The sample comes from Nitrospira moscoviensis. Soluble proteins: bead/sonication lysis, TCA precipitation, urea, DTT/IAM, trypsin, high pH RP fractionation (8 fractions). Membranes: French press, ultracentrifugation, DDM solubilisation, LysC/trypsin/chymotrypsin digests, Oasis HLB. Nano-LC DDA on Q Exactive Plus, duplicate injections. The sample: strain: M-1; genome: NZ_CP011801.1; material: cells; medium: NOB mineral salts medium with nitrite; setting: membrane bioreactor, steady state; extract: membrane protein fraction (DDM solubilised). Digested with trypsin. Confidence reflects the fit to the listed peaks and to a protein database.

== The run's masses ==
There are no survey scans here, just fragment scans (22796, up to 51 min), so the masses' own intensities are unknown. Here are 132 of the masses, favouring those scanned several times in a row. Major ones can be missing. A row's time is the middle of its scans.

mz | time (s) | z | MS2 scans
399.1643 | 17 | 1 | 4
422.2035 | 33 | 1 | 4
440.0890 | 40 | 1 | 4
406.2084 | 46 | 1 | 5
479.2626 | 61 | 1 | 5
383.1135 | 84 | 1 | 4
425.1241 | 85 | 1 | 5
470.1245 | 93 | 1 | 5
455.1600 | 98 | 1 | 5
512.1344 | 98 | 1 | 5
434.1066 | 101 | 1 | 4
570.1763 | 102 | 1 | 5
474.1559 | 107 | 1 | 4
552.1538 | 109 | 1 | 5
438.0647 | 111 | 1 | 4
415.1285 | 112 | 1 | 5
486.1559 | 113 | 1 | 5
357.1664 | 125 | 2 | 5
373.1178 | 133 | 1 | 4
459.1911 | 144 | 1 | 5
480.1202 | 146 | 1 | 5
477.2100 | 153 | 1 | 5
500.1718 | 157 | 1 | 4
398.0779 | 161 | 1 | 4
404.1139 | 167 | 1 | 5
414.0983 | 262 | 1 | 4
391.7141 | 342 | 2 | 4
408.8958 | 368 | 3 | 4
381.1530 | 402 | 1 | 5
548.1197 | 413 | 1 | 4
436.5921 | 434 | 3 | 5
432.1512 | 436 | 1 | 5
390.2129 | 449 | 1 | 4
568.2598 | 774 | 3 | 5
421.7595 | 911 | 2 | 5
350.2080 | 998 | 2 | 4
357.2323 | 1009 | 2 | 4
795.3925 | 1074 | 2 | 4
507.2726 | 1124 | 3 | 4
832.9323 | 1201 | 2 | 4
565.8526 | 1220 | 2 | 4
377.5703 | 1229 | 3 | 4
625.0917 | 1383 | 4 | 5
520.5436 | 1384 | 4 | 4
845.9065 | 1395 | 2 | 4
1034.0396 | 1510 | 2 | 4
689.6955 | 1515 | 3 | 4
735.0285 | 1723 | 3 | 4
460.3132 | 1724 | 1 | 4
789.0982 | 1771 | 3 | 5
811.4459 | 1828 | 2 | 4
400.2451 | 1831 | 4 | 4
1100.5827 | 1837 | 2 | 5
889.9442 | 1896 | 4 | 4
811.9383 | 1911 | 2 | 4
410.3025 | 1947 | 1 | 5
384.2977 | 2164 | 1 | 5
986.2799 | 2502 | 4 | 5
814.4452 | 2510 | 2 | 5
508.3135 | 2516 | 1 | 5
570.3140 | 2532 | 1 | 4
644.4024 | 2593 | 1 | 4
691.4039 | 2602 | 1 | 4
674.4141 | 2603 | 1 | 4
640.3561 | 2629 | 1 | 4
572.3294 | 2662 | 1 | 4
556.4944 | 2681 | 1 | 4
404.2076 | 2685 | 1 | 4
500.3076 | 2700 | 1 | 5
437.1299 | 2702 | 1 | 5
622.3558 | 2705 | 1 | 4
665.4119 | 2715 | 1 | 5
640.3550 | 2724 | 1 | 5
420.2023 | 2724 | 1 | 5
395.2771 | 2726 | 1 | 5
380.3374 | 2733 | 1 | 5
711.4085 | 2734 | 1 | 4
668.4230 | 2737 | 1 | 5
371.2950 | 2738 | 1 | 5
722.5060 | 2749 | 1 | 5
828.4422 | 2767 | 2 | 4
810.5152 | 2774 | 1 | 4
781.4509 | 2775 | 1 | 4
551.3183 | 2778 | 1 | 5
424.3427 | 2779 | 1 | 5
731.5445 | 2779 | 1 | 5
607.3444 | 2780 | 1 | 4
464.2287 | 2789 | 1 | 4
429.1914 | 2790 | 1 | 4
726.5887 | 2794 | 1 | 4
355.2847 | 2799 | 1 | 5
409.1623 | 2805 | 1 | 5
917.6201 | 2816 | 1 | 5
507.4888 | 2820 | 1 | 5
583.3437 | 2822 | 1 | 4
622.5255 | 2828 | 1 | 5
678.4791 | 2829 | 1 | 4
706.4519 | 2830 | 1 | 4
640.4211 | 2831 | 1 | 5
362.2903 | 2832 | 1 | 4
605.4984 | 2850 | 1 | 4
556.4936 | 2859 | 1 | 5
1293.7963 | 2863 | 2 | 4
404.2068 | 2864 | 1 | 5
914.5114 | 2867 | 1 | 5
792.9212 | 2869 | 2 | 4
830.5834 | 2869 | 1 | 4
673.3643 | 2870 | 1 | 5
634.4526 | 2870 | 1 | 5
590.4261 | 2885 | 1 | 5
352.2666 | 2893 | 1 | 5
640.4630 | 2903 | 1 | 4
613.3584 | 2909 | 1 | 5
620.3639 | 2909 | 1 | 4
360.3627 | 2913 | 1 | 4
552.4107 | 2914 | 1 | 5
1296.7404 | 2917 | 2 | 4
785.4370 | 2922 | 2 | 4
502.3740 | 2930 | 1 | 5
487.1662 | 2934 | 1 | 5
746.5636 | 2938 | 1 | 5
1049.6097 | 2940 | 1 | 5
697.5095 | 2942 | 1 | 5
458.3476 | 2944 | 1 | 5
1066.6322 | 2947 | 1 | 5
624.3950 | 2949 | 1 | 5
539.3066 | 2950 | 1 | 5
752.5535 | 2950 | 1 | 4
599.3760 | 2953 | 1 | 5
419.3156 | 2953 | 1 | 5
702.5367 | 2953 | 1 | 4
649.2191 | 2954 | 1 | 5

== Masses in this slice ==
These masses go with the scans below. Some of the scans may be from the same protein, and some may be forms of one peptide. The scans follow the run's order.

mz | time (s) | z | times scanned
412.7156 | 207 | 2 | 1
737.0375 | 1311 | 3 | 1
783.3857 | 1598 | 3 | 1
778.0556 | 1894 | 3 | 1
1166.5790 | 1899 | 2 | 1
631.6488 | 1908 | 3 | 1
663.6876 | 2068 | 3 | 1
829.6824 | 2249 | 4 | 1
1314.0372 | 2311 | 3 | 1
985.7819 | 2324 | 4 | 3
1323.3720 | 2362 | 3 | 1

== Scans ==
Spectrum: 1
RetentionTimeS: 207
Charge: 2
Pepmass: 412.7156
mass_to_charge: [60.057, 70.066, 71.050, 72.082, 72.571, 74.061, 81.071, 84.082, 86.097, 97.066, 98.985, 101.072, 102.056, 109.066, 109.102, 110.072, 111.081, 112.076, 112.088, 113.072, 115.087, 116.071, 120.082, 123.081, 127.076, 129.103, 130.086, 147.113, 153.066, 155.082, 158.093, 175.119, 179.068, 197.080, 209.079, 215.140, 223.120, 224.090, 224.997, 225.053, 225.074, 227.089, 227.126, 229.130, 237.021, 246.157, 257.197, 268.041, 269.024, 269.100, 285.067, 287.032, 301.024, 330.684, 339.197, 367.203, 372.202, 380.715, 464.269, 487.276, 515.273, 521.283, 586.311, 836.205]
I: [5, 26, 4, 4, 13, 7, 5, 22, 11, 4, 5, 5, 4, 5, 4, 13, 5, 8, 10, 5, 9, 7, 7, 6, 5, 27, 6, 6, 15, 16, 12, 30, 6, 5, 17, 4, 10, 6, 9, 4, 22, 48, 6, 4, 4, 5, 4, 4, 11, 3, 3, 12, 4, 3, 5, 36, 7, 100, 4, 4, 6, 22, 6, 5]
Rank 1: M(ox)RGAFAR
Estimated confidence: 90%
Ions assigned:
- y_1+, 175.119
- y_2+, 246.157
- y_4+, 464.269
- y_5+, 521.283
- y_6++, 339.197
- y_1-NH3+, 158.093
- y_2-NH3+, 229.130
- y_6-NH3++, 330.684
- b_5-CH4SO+, 515.273
- b_6-CH4SO+, 586.311
- parent-CH4SO++, 380.715
- imm(R-NH3), 112.088
- imm(F), 120.082

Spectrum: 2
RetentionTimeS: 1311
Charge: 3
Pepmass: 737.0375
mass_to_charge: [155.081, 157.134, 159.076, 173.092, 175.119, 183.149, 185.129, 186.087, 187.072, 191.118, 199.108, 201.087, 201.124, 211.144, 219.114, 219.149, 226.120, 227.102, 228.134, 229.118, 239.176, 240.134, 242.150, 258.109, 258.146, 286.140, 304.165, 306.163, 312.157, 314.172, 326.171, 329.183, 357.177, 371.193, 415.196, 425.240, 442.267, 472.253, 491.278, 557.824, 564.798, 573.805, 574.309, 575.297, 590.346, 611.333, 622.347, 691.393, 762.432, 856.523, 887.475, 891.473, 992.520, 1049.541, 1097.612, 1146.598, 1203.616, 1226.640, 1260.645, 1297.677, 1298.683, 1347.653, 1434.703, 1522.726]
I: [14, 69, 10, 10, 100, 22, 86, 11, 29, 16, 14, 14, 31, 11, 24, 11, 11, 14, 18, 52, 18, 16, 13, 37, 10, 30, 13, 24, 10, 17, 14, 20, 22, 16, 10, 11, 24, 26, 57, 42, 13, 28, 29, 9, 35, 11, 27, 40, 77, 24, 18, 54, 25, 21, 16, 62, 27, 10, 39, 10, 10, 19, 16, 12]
Rank 1: LAEGVFASSSGGPGTEATVK(cam)MR
Estimated confidence: 90%
Ions assigned:
- y_1+, 175.119
- y_2+, 306.163
- y_3+, 491.278
- y_4+, 590.346
- y_5+, 691.393
- y_6+, 762.432
- y_7+, 891.473
- y_8+, 992.520
- y_9+, 1049.541
- y_10+, 1146.598
- y_10++, 573.805
- y_11+, 1203.616
- y_12+, 1260.645
- y_14+, 1434.703
- b_2+, 185.129
- b_3+, 314.172
- b_4+, 371.193
- y_10-H2O++, 564.798
- a_2+, 157.134
- int. GP, 155.081
- int. AS, 159.076
- int. AT, 173.092
- int. EG, 187.072
- int. FA-CO, 191.118
- int. AE, 201.087
- int. TV, 201.124
- int. FA, 219.114
- int. AEG, 258.109
- int. EGV, 286.140
- int. GVF, 304.165
- int. AEGV, 357.177
- y_10++ M+1, 574.309

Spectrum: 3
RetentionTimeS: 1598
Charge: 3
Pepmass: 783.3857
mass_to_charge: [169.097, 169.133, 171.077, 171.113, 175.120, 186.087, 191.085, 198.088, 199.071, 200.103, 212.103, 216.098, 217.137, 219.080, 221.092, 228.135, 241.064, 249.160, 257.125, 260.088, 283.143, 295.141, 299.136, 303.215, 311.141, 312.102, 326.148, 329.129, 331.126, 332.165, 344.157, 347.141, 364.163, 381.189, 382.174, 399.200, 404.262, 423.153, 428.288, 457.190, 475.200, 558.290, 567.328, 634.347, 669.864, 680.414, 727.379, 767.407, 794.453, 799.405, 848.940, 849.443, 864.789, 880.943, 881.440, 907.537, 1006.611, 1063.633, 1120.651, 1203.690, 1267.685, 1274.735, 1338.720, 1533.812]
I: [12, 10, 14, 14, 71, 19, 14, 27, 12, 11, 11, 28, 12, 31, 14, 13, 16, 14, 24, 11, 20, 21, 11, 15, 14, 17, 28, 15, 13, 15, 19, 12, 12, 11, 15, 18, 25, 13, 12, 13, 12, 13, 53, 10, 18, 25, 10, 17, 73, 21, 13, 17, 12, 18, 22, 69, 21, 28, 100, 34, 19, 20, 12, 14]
Rank 1: GAQSMLYGSDAM(ox)GGVINIYTKR
Estimated confidence: 99%
Ions assigned:
- y_1+, 175.120
- y_2+, 303.215
- y_3+, 404.262
- y_4+, 567.328
- y_5+, 680.414
- y_6+, 794.453
- y_7+, 907.537
- y_8+, 1006.611
- y_9+, 1063.633
- y_10+, 1120.651
- y_11+, 1267.685
- y_11++, 634.347
- y_12+, 1338.720
- y_12++, 669.864
- y_13++, 727.379
- y_15++, 799.405
- y_16++, 880.943
- b_3+, 257.125
- b_4+, 344.157
- b_5+, 475.200
- y_11-CH4SO+, 1203.690
- y_15-CH4SO+, 1533.812
- y_15-CH4SO++, 767.407
- y_16-CH4SO++, 848.940
- b_4-H2O+, 326.148
- b_5-H2O+, 457.190
- int. SM-CO, 191.085
- int. QS-H2O, 198.088
- int. AQ, 200.103
- int. QS, 216.098
- int. SM, 219.080
- int. YG, 221.092
- int. IN, 228.135
- int. GSD, 260.088
- int. QSM-H2O, 329.129
- int. GSDA, 331.126
- int. SML, 332.165
- int. QSM, 347.141
- int. YGSD, 423.153
- y_16-CH4SO++ M+1, 849.443
- y_16++ M+1, 881.440

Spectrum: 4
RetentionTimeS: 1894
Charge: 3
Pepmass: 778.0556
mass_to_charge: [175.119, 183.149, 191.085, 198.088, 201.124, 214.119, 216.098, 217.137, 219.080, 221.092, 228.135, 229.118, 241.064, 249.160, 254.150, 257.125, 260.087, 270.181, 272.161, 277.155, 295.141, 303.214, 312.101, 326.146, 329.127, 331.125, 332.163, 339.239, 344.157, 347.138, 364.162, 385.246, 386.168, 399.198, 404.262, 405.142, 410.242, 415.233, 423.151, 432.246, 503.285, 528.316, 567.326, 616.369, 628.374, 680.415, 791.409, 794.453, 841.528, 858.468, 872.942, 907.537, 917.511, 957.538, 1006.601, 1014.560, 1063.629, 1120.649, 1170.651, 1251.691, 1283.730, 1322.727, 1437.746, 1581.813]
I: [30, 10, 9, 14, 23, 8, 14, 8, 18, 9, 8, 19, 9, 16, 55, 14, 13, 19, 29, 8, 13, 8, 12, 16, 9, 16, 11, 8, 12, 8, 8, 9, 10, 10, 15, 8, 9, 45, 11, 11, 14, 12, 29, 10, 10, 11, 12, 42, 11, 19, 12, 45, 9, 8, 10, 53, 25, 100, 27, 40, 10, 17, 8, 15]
Against scan 3, this peptide measures about 15.99 Da lighter. Shared peaks include that scan's y_3+, y_4+, y_5+, y_6+, y_7+, y_8+, y_9+ and y_10+. Moved by the same mass, divided by the ion's charge: scan 3's y_11+ to 1251.691, y_12+ to 1322.727, y_15++ to 791.409, y_16++ to 872.942.
Rank 1: GAQSMLYGSDAMGGVINIYTKR
Estimated confidence: 99%
Ions assigned:
- y_1+, 175.119
- y_2+, 303.214
- y_3+, 404.262
- y_4+, 567.326
- y_5+, 680.415
- y_6+, 794.453
- y_7+, 907.537
- y_8+, 1006.601
- y_9+, 1063.629
- y_10+, 1120.649
- y_11+, 1251.691
- y_12+, 1322.727
- y_13+, 1437.746
- y_15+, 1581.813
- y_15++, 791.409
- y_16++, 872.942
- b_3+, 257.125
- b_4+, 344.157
- b_4-H2O+, 326.146
- int. SM-CO, 191.085
- int. QS-H2O, 198.088
- int. GGV, 214.119
- int. QS, 216.098
- int. SM, 219.080
- int. YG, 221.092
- int. IN, 228.135
- int. LY-CO, 249.160
- int. GSD, 260.087
- int. GVI, 270.181
- int. LY, 277.155
- int. QSM-H2O, 329.127
- int. GSDA, 331.125
- int. SML, 332.163
- int. QSM, 347.138
- int. SDAM, 405.142
- int. YGSD, 423.151

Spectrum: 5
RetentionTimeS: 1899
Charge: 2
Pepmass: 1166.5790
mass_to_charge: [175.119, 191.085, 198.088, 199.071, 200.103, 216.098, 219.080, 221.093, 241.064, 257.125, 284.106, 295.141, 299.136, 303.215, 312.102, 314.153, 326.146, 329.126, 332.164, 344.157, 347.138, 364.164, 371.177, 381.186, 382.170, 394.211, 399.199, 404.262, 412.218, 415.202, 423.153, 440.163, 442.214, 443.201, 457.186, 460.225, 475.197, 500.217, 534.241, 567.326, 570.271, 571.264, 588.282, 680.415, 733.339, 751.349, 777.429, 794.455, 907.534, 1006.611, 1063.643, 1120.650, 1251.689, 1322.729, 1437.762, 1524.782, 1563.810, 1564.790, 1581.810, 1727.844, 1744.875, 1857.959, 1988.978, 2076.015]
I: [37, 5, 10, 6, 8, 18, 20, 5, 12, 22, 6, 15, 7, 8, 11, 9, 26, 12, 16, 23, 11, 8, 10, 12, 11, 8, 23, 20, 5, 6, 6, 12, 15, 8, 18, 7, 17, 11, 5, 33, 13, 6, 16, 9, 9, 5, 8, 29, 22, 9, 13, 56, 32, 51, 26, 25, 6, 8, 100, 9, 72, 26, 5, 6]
The same neutral mass as scan 4, in a different charge state and at about the same time. Shared peaks include scan 4's y_6+, y_7+, y_8+, y_10+, y_11+, y_12+, y_13+ and y_15+.
Rank 1: GAQSMLYGSDAMGGVINIYTKR
Estimated confidence: 99%
Ions assigned:
- y_1+, 175.119
- y_2+, 303.215
- y_3+, 404.262
- y_4+, 567.326
- y_5+, 680.415
- y_6+, 794.455
- y_7+, 907.534
- y_8+, 1006.611
- y_10+, 1120.650
- y_11+, 1251.689
- y_12+, 1322.729
- y_13+, 1437.762
- y_14+, 1524.782
- y_15+, 1581.810
- y_16+, 1744.875
- y_17+, 1857.959
- y_19+, 2076.015
- b_3+, 257.125
- b_4+, 344.157
- b_5+, 475.197
- b_6+, 588.282
- b_7+, 751.349
- y_6-NH3+, 777.429
- y_15-H2O+, 1563.810
- y_15-NH3+, 1564.790
- y_16-NH3+, 1727.844
- b_4-H2O+, 326.146
- b_5-H2O+, 457.186
- b_6-H2O+, 570.271
- b_7-H2O+, 733.339
- int. SM-CO, 191.085
- int. QS-H2O, 198.088
- int. AQ, 200.103
- int. QS, 216.098
- int. SM, 219.080
- int. YG, 221.093
- int. SML-H2O, 314.153
- int. QSM-H2O, 329.126
- int. SML, 332.164
- int. QSM, 347.138
- int. YGSD, 423.153
- int. QSML, 460.225

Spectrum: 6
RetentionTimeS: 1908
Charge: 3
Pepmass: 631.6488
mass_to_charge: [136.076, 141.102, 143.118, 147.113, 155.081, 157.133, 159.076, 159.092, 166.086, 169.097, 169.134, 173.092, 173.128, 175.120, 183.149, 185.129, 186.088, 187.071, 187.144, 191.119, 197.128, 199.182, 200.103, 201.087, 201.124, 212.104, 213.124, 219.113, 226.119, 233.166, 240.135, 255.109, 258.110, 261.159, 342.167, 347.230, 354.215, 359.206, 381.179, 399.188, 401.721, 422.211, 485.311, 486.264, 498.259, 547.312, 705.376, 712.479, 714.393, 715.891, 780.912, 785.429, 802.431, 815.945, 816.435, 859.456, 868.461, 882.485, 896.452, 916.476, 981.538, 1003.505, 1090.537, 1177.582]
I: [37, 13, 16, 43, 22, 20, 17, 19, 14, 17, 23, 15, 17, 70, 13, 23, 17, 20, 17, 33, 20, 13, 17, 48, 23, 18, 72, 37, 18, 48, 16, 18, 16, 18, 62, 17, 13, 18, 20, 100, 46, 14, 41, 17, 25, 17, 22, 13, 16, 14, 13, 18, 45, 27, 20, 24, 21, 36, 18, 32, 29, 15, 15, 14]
Rank 1: (fo)-LAEGVFASSSGGPGTEATVK
Estimated confidence: 85%
Ions assigned:
- y_1+, 147.113
- y_3+, 347.230
- y_5+, 547.312
- y_7+, 705.376
- y_8+, 802.431
- y_8++, 401.721
- y_9+, 859.456
- y_10+, 916.476
- y_11+, 1003.505
- y_12+, 1090.537
- y_13+, 1177.582
- b_2+, 213.124
- b_3+, 342.167
- b_4+, 399.188
- b_5+, 498.259
- y_4-NH3++, 201.124
- b_4-H2O+, 381.179
- a_2+, 185.129
- int. GGP, 212.104
- int. AEG, 258.110

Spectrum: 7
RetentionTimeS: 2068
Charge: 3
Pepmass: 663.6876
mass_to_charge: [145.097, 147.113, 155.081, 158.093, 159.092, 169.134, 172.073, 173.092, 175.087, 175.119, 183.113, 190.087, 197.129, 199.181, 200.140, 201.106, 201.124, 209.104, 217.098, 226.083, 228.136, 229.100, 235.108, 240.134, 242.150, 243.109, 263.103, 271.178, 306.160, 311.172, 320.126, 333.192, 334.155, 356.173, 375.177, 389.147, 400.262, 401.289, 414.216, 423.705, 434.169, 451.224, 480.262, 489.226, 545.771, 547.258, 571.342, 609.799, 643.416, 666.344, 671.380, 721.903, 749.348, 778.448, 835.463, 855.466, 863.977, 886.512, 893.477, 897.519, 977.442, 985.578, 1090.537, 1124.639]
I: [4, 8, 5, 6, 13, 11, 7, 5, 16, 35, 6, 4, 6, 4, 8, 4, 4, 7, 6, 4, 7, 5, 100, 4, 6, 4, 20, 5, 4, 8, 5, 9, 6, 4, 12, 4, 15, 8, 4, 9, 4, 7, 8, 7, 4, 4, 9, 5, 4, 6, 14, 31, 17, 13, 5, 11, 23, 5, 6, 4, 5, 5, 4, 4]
Rank 1: DFGNLTAENIDRIEILR
Estimated confidence: 99%
Ions assigned:
- y_1+, 175.119
- y_3+, 401.289
- y_5+, 643.416
- y_6++, 400.262
- y_9++, 571.342
- y_11++, 671.380
- y_12++, 721.903
- y_13++, 778.448
- y_14++, 835.463
- y_15++, 863.977
- b_2+, 263.103
- b_3+, 320.126
- b_4+, 434.169
- b_5+, 547.258
- y_1-NH3+, 158.093
- y_2-NH3+, 271.178
- y_7-NH3+, 897.519
- y_9-NH3+, 1124.639
- y_15-NH3++, 855.466
- a_2+, 235.108
- int. TA-CO, 145.097
- int. TA-H2O, 155.081
- int. GN, 172.073
- int. TA, 173.092
- int. NL-CO, 200.140
- int. NL, 228.136

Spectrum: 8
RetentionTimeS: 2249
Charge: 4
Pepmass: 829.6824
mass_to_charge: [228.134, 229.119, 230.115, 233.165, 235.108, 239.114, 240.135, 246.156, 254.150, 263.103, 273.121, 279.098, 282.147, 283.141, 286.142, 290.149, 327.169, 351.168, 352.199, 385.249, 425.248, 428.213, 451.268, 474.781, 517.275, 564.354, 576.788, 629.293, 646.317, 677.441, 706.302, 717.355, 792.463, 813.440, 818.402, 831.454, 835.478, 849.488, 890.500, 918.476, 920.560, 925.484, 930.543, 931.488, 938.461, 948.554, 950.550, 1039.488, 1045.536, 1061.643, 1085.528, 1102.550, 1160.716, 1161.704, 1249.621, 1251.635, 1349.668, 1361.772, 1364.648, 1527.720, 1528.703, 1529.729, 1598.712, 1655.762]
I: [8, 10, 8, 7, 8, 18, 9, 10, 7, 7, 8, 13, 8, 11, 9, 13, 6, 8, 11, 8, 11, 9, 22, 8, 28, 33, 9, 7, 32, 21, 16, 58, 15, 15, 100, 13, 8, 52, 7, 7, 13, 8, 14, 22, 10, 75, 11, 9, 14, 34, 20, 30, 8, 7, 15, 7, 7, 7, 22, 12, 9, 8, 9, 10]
Rank 1: HTLVLIDGVIVNSPTTGAYDFGNLTAENIDR
Estimated confidence: 99%
Ions assigned:
- y_2+, 290.149
- y_4+, 517.275
- y_5+, 646.317
- y_6+, 717.355
- y_7+, 818.402
- y_8+, 931.488
- y_9+, 1045.536
- y_10+, 1102.550
- y_11+, 1249.621
- y_12+, 1364.648
- y_13+, 1527.720
- y_15+, 1655.762
- b_2+, 239.114
- b_3+, 352.199
- b_4+, 451.268
- b_5+, 564.354
- b_6+, 677.441
- b_7+, 792.463
- b_8+, 849.488
- b_8++, 425.248
- b_9+, 948.554
- b_9++, 474.781
- b_10+, 1061.643
- b_11+, 1160.716
- b_13+, 1361.772
- y_2-NH3+, 273.121
- y_5-NH3+, 629.293
- y_10-NH3+, 1085.528
- b_9-H2O+, 930.543
- a_9+, 920.560
- int. NL, 228.134
- int. ID, 229.119
- int. TGA, 230.115
- int. AY, 235.108
- int. DF, 263.103
- int. YD, 279.098
- int. IDG, 286.142
- int. AENI, 428.213

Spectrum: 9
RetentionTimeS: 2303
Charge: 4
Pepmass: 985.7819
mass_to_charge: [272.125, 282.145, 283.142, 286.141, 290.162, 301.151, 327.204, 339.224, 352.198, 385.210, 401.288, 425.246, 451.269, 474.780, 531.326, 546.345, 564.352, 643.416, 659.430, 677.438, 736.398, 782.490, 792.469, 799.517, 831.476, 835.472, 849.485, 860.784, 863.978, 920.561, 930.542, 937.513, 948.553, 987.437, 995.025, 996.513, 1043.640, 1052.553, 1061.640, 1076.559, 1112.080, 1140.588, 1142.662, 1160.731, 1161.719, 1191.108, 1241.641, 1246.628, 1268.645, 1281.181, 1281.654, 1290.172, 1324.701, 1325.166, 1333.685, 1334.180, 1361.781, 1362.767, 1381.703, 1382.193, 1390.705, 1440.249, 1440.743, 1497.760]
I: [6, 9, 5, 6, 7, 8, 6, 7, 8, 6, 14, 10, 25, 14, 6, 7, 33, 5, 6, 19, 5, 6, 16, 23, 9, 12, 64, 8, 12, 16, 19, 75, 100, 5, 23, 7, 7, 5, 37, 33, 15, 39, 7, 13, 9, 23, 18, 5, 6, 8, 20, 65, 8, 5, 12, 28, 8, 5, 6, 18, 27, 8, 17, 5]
Against scan 8, the neutral mass is about 624.40 Da heavier. Recurring here: that scan's b_6+, b_7+, b_8+, b_8++, b_9+, b_9++, b_10+ and b_13+.
Rank 1: HTLVLIDGVIVNSPTTGAYDFGNLTAENIDRIEILR
Estimated confidence: 99%
Ions assigned:
- y_3+, 401.288
- y_5+, 643.416
- y_6+, 799.517
- y_14++, 835.472
- y_15++, 863.978
- y_16++, 937.513
- y_17++, 995.025
- y_18++, 1076.559
- y_19++, 1112.080
- y_20++, 1140.588
- y_21++, 1191.108
- y_22++, 1241.641
- y_23++, 1290.172
- y_24++, 1333.685
- y_25++, 1390.705
- y_26++, 1440.249
- b_3+, 352.198
- b_4+, 451.269
- b_5+, 564.352
- b_6+, 677.438
- b_6++, 339.224
- b_7+, 792.469
- b_8+, 849.485
- b_8++, 425.246
- b_9+, 948.553
- b_9++, 474.780
- b_10+, 1061.640
- b_10++, 531.326
- b_13+, 1361.781
- y_6-NH3+, 782.490
- y_23-NH3++, 1281.654
- y_24-NH3++, 1325.166
- y_25-H2O++, 1381.703
- y_25-NH3++, 1382.193
- b_5-H2O+, 546.345
- b_6-H2O+, 659.430
- b_8-H2O+, 831.476
- b_9-H2O+, 930.542
- b_10-H2O+, 1043.640
- a_9+, 920.561
- int. DGV, 272.125
- int. VNS-H2O, 283.142
- int. IDG, 286.141
- int. VNS, 301.151
- int. IVN, 327.204
- int. IDGV, 385.210
- y_24++ M+1, 1334.180
- y_26++ M+1, 1440.743

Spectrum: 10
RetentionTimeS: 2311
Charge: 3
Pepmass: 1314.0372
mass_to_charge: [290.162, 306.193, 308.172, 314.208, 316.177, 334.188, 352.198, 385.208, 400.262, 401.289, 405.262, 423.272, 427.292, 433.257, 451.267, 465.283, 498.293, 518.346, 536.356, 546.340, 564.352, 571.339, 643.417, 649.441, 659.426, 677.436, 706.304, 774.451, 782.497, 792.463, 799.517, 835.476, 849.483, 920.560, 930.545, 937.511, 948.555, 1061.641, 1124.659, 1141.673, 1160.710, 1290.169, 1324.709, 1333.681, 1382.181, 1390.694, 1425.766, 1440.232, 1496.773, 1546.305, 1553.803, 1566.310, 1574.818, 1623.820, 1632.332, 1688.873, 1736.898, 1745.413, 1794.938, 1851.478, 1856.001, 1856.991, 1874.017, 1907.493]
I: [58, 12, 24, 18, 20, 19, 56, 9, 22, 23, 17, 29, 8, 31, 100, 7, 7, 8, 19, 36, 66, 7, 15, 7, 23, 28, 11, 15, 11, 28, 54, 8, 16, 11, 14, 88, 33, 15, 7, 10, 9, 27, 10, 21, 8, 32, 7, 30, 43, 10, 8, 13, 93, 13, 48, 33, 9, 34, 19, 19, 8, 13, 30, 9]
The same neutral mass as scan 9, in a different charge state and at about the same time. The peaks in common include that scan's y_5+, y_6+, y_14++, y_16++, y_23++, y_24++, y_25++ and y_26++.
Rank 1: HTLVLIDGVIVNSPTTGAYDFGNLTAENIDRIEILR
Estimated confidence: 99%
Ions assigned:
- y_3+, 401.289
- y_5+, 643.417
- y_6+, 799.517
- y_6++, 400.262
- y_9+, 1141.673
- y_9++, 571.339
- y_14++, 835.476
- y_16+, 1874.017
- y_16++, 937.511
- y_23++, 1290.169
- y_24++, 1333.681
- y_25++, 1390.694
- y_26++, 1440.232
- y_27++, 1496.773
- y_28++, 1546.305
- y_29++, 1574.818
- y_30++, 1632.332
- y_31++, 1688.873
- y_32++, 1745.413
- y_33++, 1794.938
- y_34++, 1851.478
- b_3+, 352.198
- b_4+, 451.267
- b_5+, 564.352
- b_6+, 677.436
- b_7+, 792.463
- b_8+, 849.483
- b_9+, 948.555
- b_10+, 1061.641
- b_11+, 1160.710
- y_6-NH3+, 782.497
- y_12-NH3+, 1425.766
- y_16-H2O+, 1856.001
- y_16-NH3+, 1856.991
- y_25-NH3++, 1382.181
- y_29-NH3++, 1566.310
- y_30-NH3++, 1623.820
- y_32-NH3++, 1736.898
- b_3-H2O+, 334.188
- b_4-H2O+, 433.257
- b_5-H2O+, 546.340
- b_6-H2O+, 659.426
- b_7-H2O+, 774.451
- b_9-H2O+, 930.545
- a_4+, 423.272
- a_5+, 536.356
- a_6+, 649.441
- a_9+, 920.560
- int. TLV, 314.208
- int. IDGV, 385.208
- int. TLVL, 427.292

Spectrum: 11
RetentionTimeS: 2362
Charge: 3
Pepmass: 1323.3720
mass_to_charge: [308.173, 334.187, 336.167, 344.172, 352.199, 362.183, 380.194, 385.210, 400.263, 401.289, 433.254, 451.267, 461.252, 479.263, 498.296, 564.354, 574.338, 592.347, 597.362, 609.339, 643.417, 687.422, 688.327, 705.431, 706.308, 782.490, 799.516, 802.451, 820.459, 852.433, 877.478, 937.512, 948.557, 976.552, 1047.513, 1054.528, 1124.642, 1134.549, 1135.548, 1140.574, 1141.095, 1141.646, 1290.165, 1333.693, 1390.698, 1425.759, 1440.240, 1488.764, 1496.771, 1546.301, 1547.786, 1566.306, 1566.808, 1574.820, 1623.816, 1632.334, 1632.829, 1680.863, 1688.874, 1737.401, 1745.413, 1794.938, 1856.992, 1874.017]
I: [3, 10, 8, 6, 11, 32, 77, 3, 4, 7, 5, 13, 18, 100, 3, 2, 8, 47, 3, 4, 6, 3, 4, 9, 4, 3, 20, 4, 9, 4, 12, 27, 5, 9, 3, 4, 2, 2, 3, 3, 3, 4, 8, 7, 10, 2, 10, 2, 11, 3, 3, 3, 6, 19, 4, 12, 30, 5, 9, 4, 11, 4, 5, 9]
Rank 1: (fo)-HTLVLIDGVIVNSPTTGAYDFGNLTAENIDRIEILR
Estimated confidence: 40%
Ions assigned:
- y_3+, 401.289
- y_5+, 643.417
- y_6+, 799.516
- y_6++, 400.263
- y_16+, 1874.017
- y_16++, 937.512
- y_20++, 1140.574
- y_23++, 1290.165
- y_24++, 1333.693
- y_25++, 1390.698
- y_26++, 1440.240
- y_27++, 1496.771
- y_28++, 1546.301
- y_29++, 1574.820
- y_30++, 1632.334
- y_31++, 1688.874
- y_32++, 1745.413
- y_33++, 1794.938
- b_3+, 380.194
- b_4+, 479.263
- b_5+, 592.347
- b_6+, 705.431
- b_7+, 820.459
- b_8+, 877.478
- b_9+, 976.552
- y_6-NH3+, 782.490
- y_9-NH3+, 1124.642
- y_12-NH3+, 1425.759
- y_16-NH3+, 1856.992
- y_29-NH3++, 1566.306
- y_30-NH3++, 1623.816
- b_3-H2O+, 362.183
- b_4-H2O+, 461.252
- b_5-H2O+, 574.338
- b_6-H2O+, 687.422
- b_7-H2O+, 802.451
- b_22-H2O++, 1141.095
- a_3+, 352.199
- a_4+, 451.267
- a_5+, 564.354
- a_9+, 948.557
- int. IDGV, 385.210
- y_29-NH3++ M+1, 1566.808
- y_30++ M+1, 1632.829

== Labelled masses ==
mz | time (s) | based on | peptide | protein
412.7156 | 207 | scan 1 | M(ox)RGAFAR | Putative Vitamin B12 transporter BtuB (A0A0K2GBC1)
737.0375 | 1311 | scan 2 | LAEGVFASSSGGPGTEATVK(cam)MR | Putative Vitamin B12 transporter BtuB (A0A0K2GBC1)
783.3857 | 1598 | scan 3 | GAQSMLYGSDAM(ox)GGVINIYTKR | Putative Vitamin B12 transporter BtuB (A0A0K2GBC1)
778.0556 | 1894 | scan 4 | GAQSMLYGSDAMGGVINIYTKR | Putative Vitamin B12 transporter BtuB (A0A0K2GBC1)
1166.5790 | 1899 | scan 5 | GAQSMLYGSDAMGGVINIYTKR | Putative Vitamin B12 transporter BtuB (A0A0K2GBC1)
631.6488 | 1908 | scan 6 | (fo)-LAEGVFASSSGGPGTEATVK | Putative Vitamin B12 transporter BtuB (A0A0K2GBC1)
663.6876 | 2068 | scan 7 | DFGNLTAENIDRIEILR | Putative Vitamin B12 transporter BtuB (A0A0K2GBC1)
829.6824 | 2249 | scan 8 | HTLVLIDGVIVNSPTTGAYDFGNLTAENIDR | Putative Vitamin B12 transporter BtuB (A0A0K2GBC1)
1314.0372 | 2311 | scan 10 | HTLVLIDGVIVNSPTTGAYDFGNLTAENIDRIEILR | Putative Vitamin B12 transporter BtuB (A0A0K2GBC1)
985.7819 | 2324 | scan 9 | HTLVLIDGVIVNSPTTGAYDFGNLTAENIDRIEILR | Putative Vitamin B12 transporter BtuB (A0A0K2GBC1)
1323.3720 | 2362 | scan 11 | (fo)-HTLVLIDGVIVNSPTTGAYDFGNLTAENIDRIEILR (only a guess) | Putative Vitamin B12 transporter BtuB (A0A0K2GBC1), if the peptide is right

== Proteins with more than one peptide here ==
- Scans 1, 2, 3, 4, 5, 6, 7, 8, 9 and 10: 7 peptides of Putative Vitamin B12 transporter BtuB (NITMOv2_1830, A0A0K2GBC1). These scans cover residues 84-168 of its 674 residues. Scan 11 may belong here too.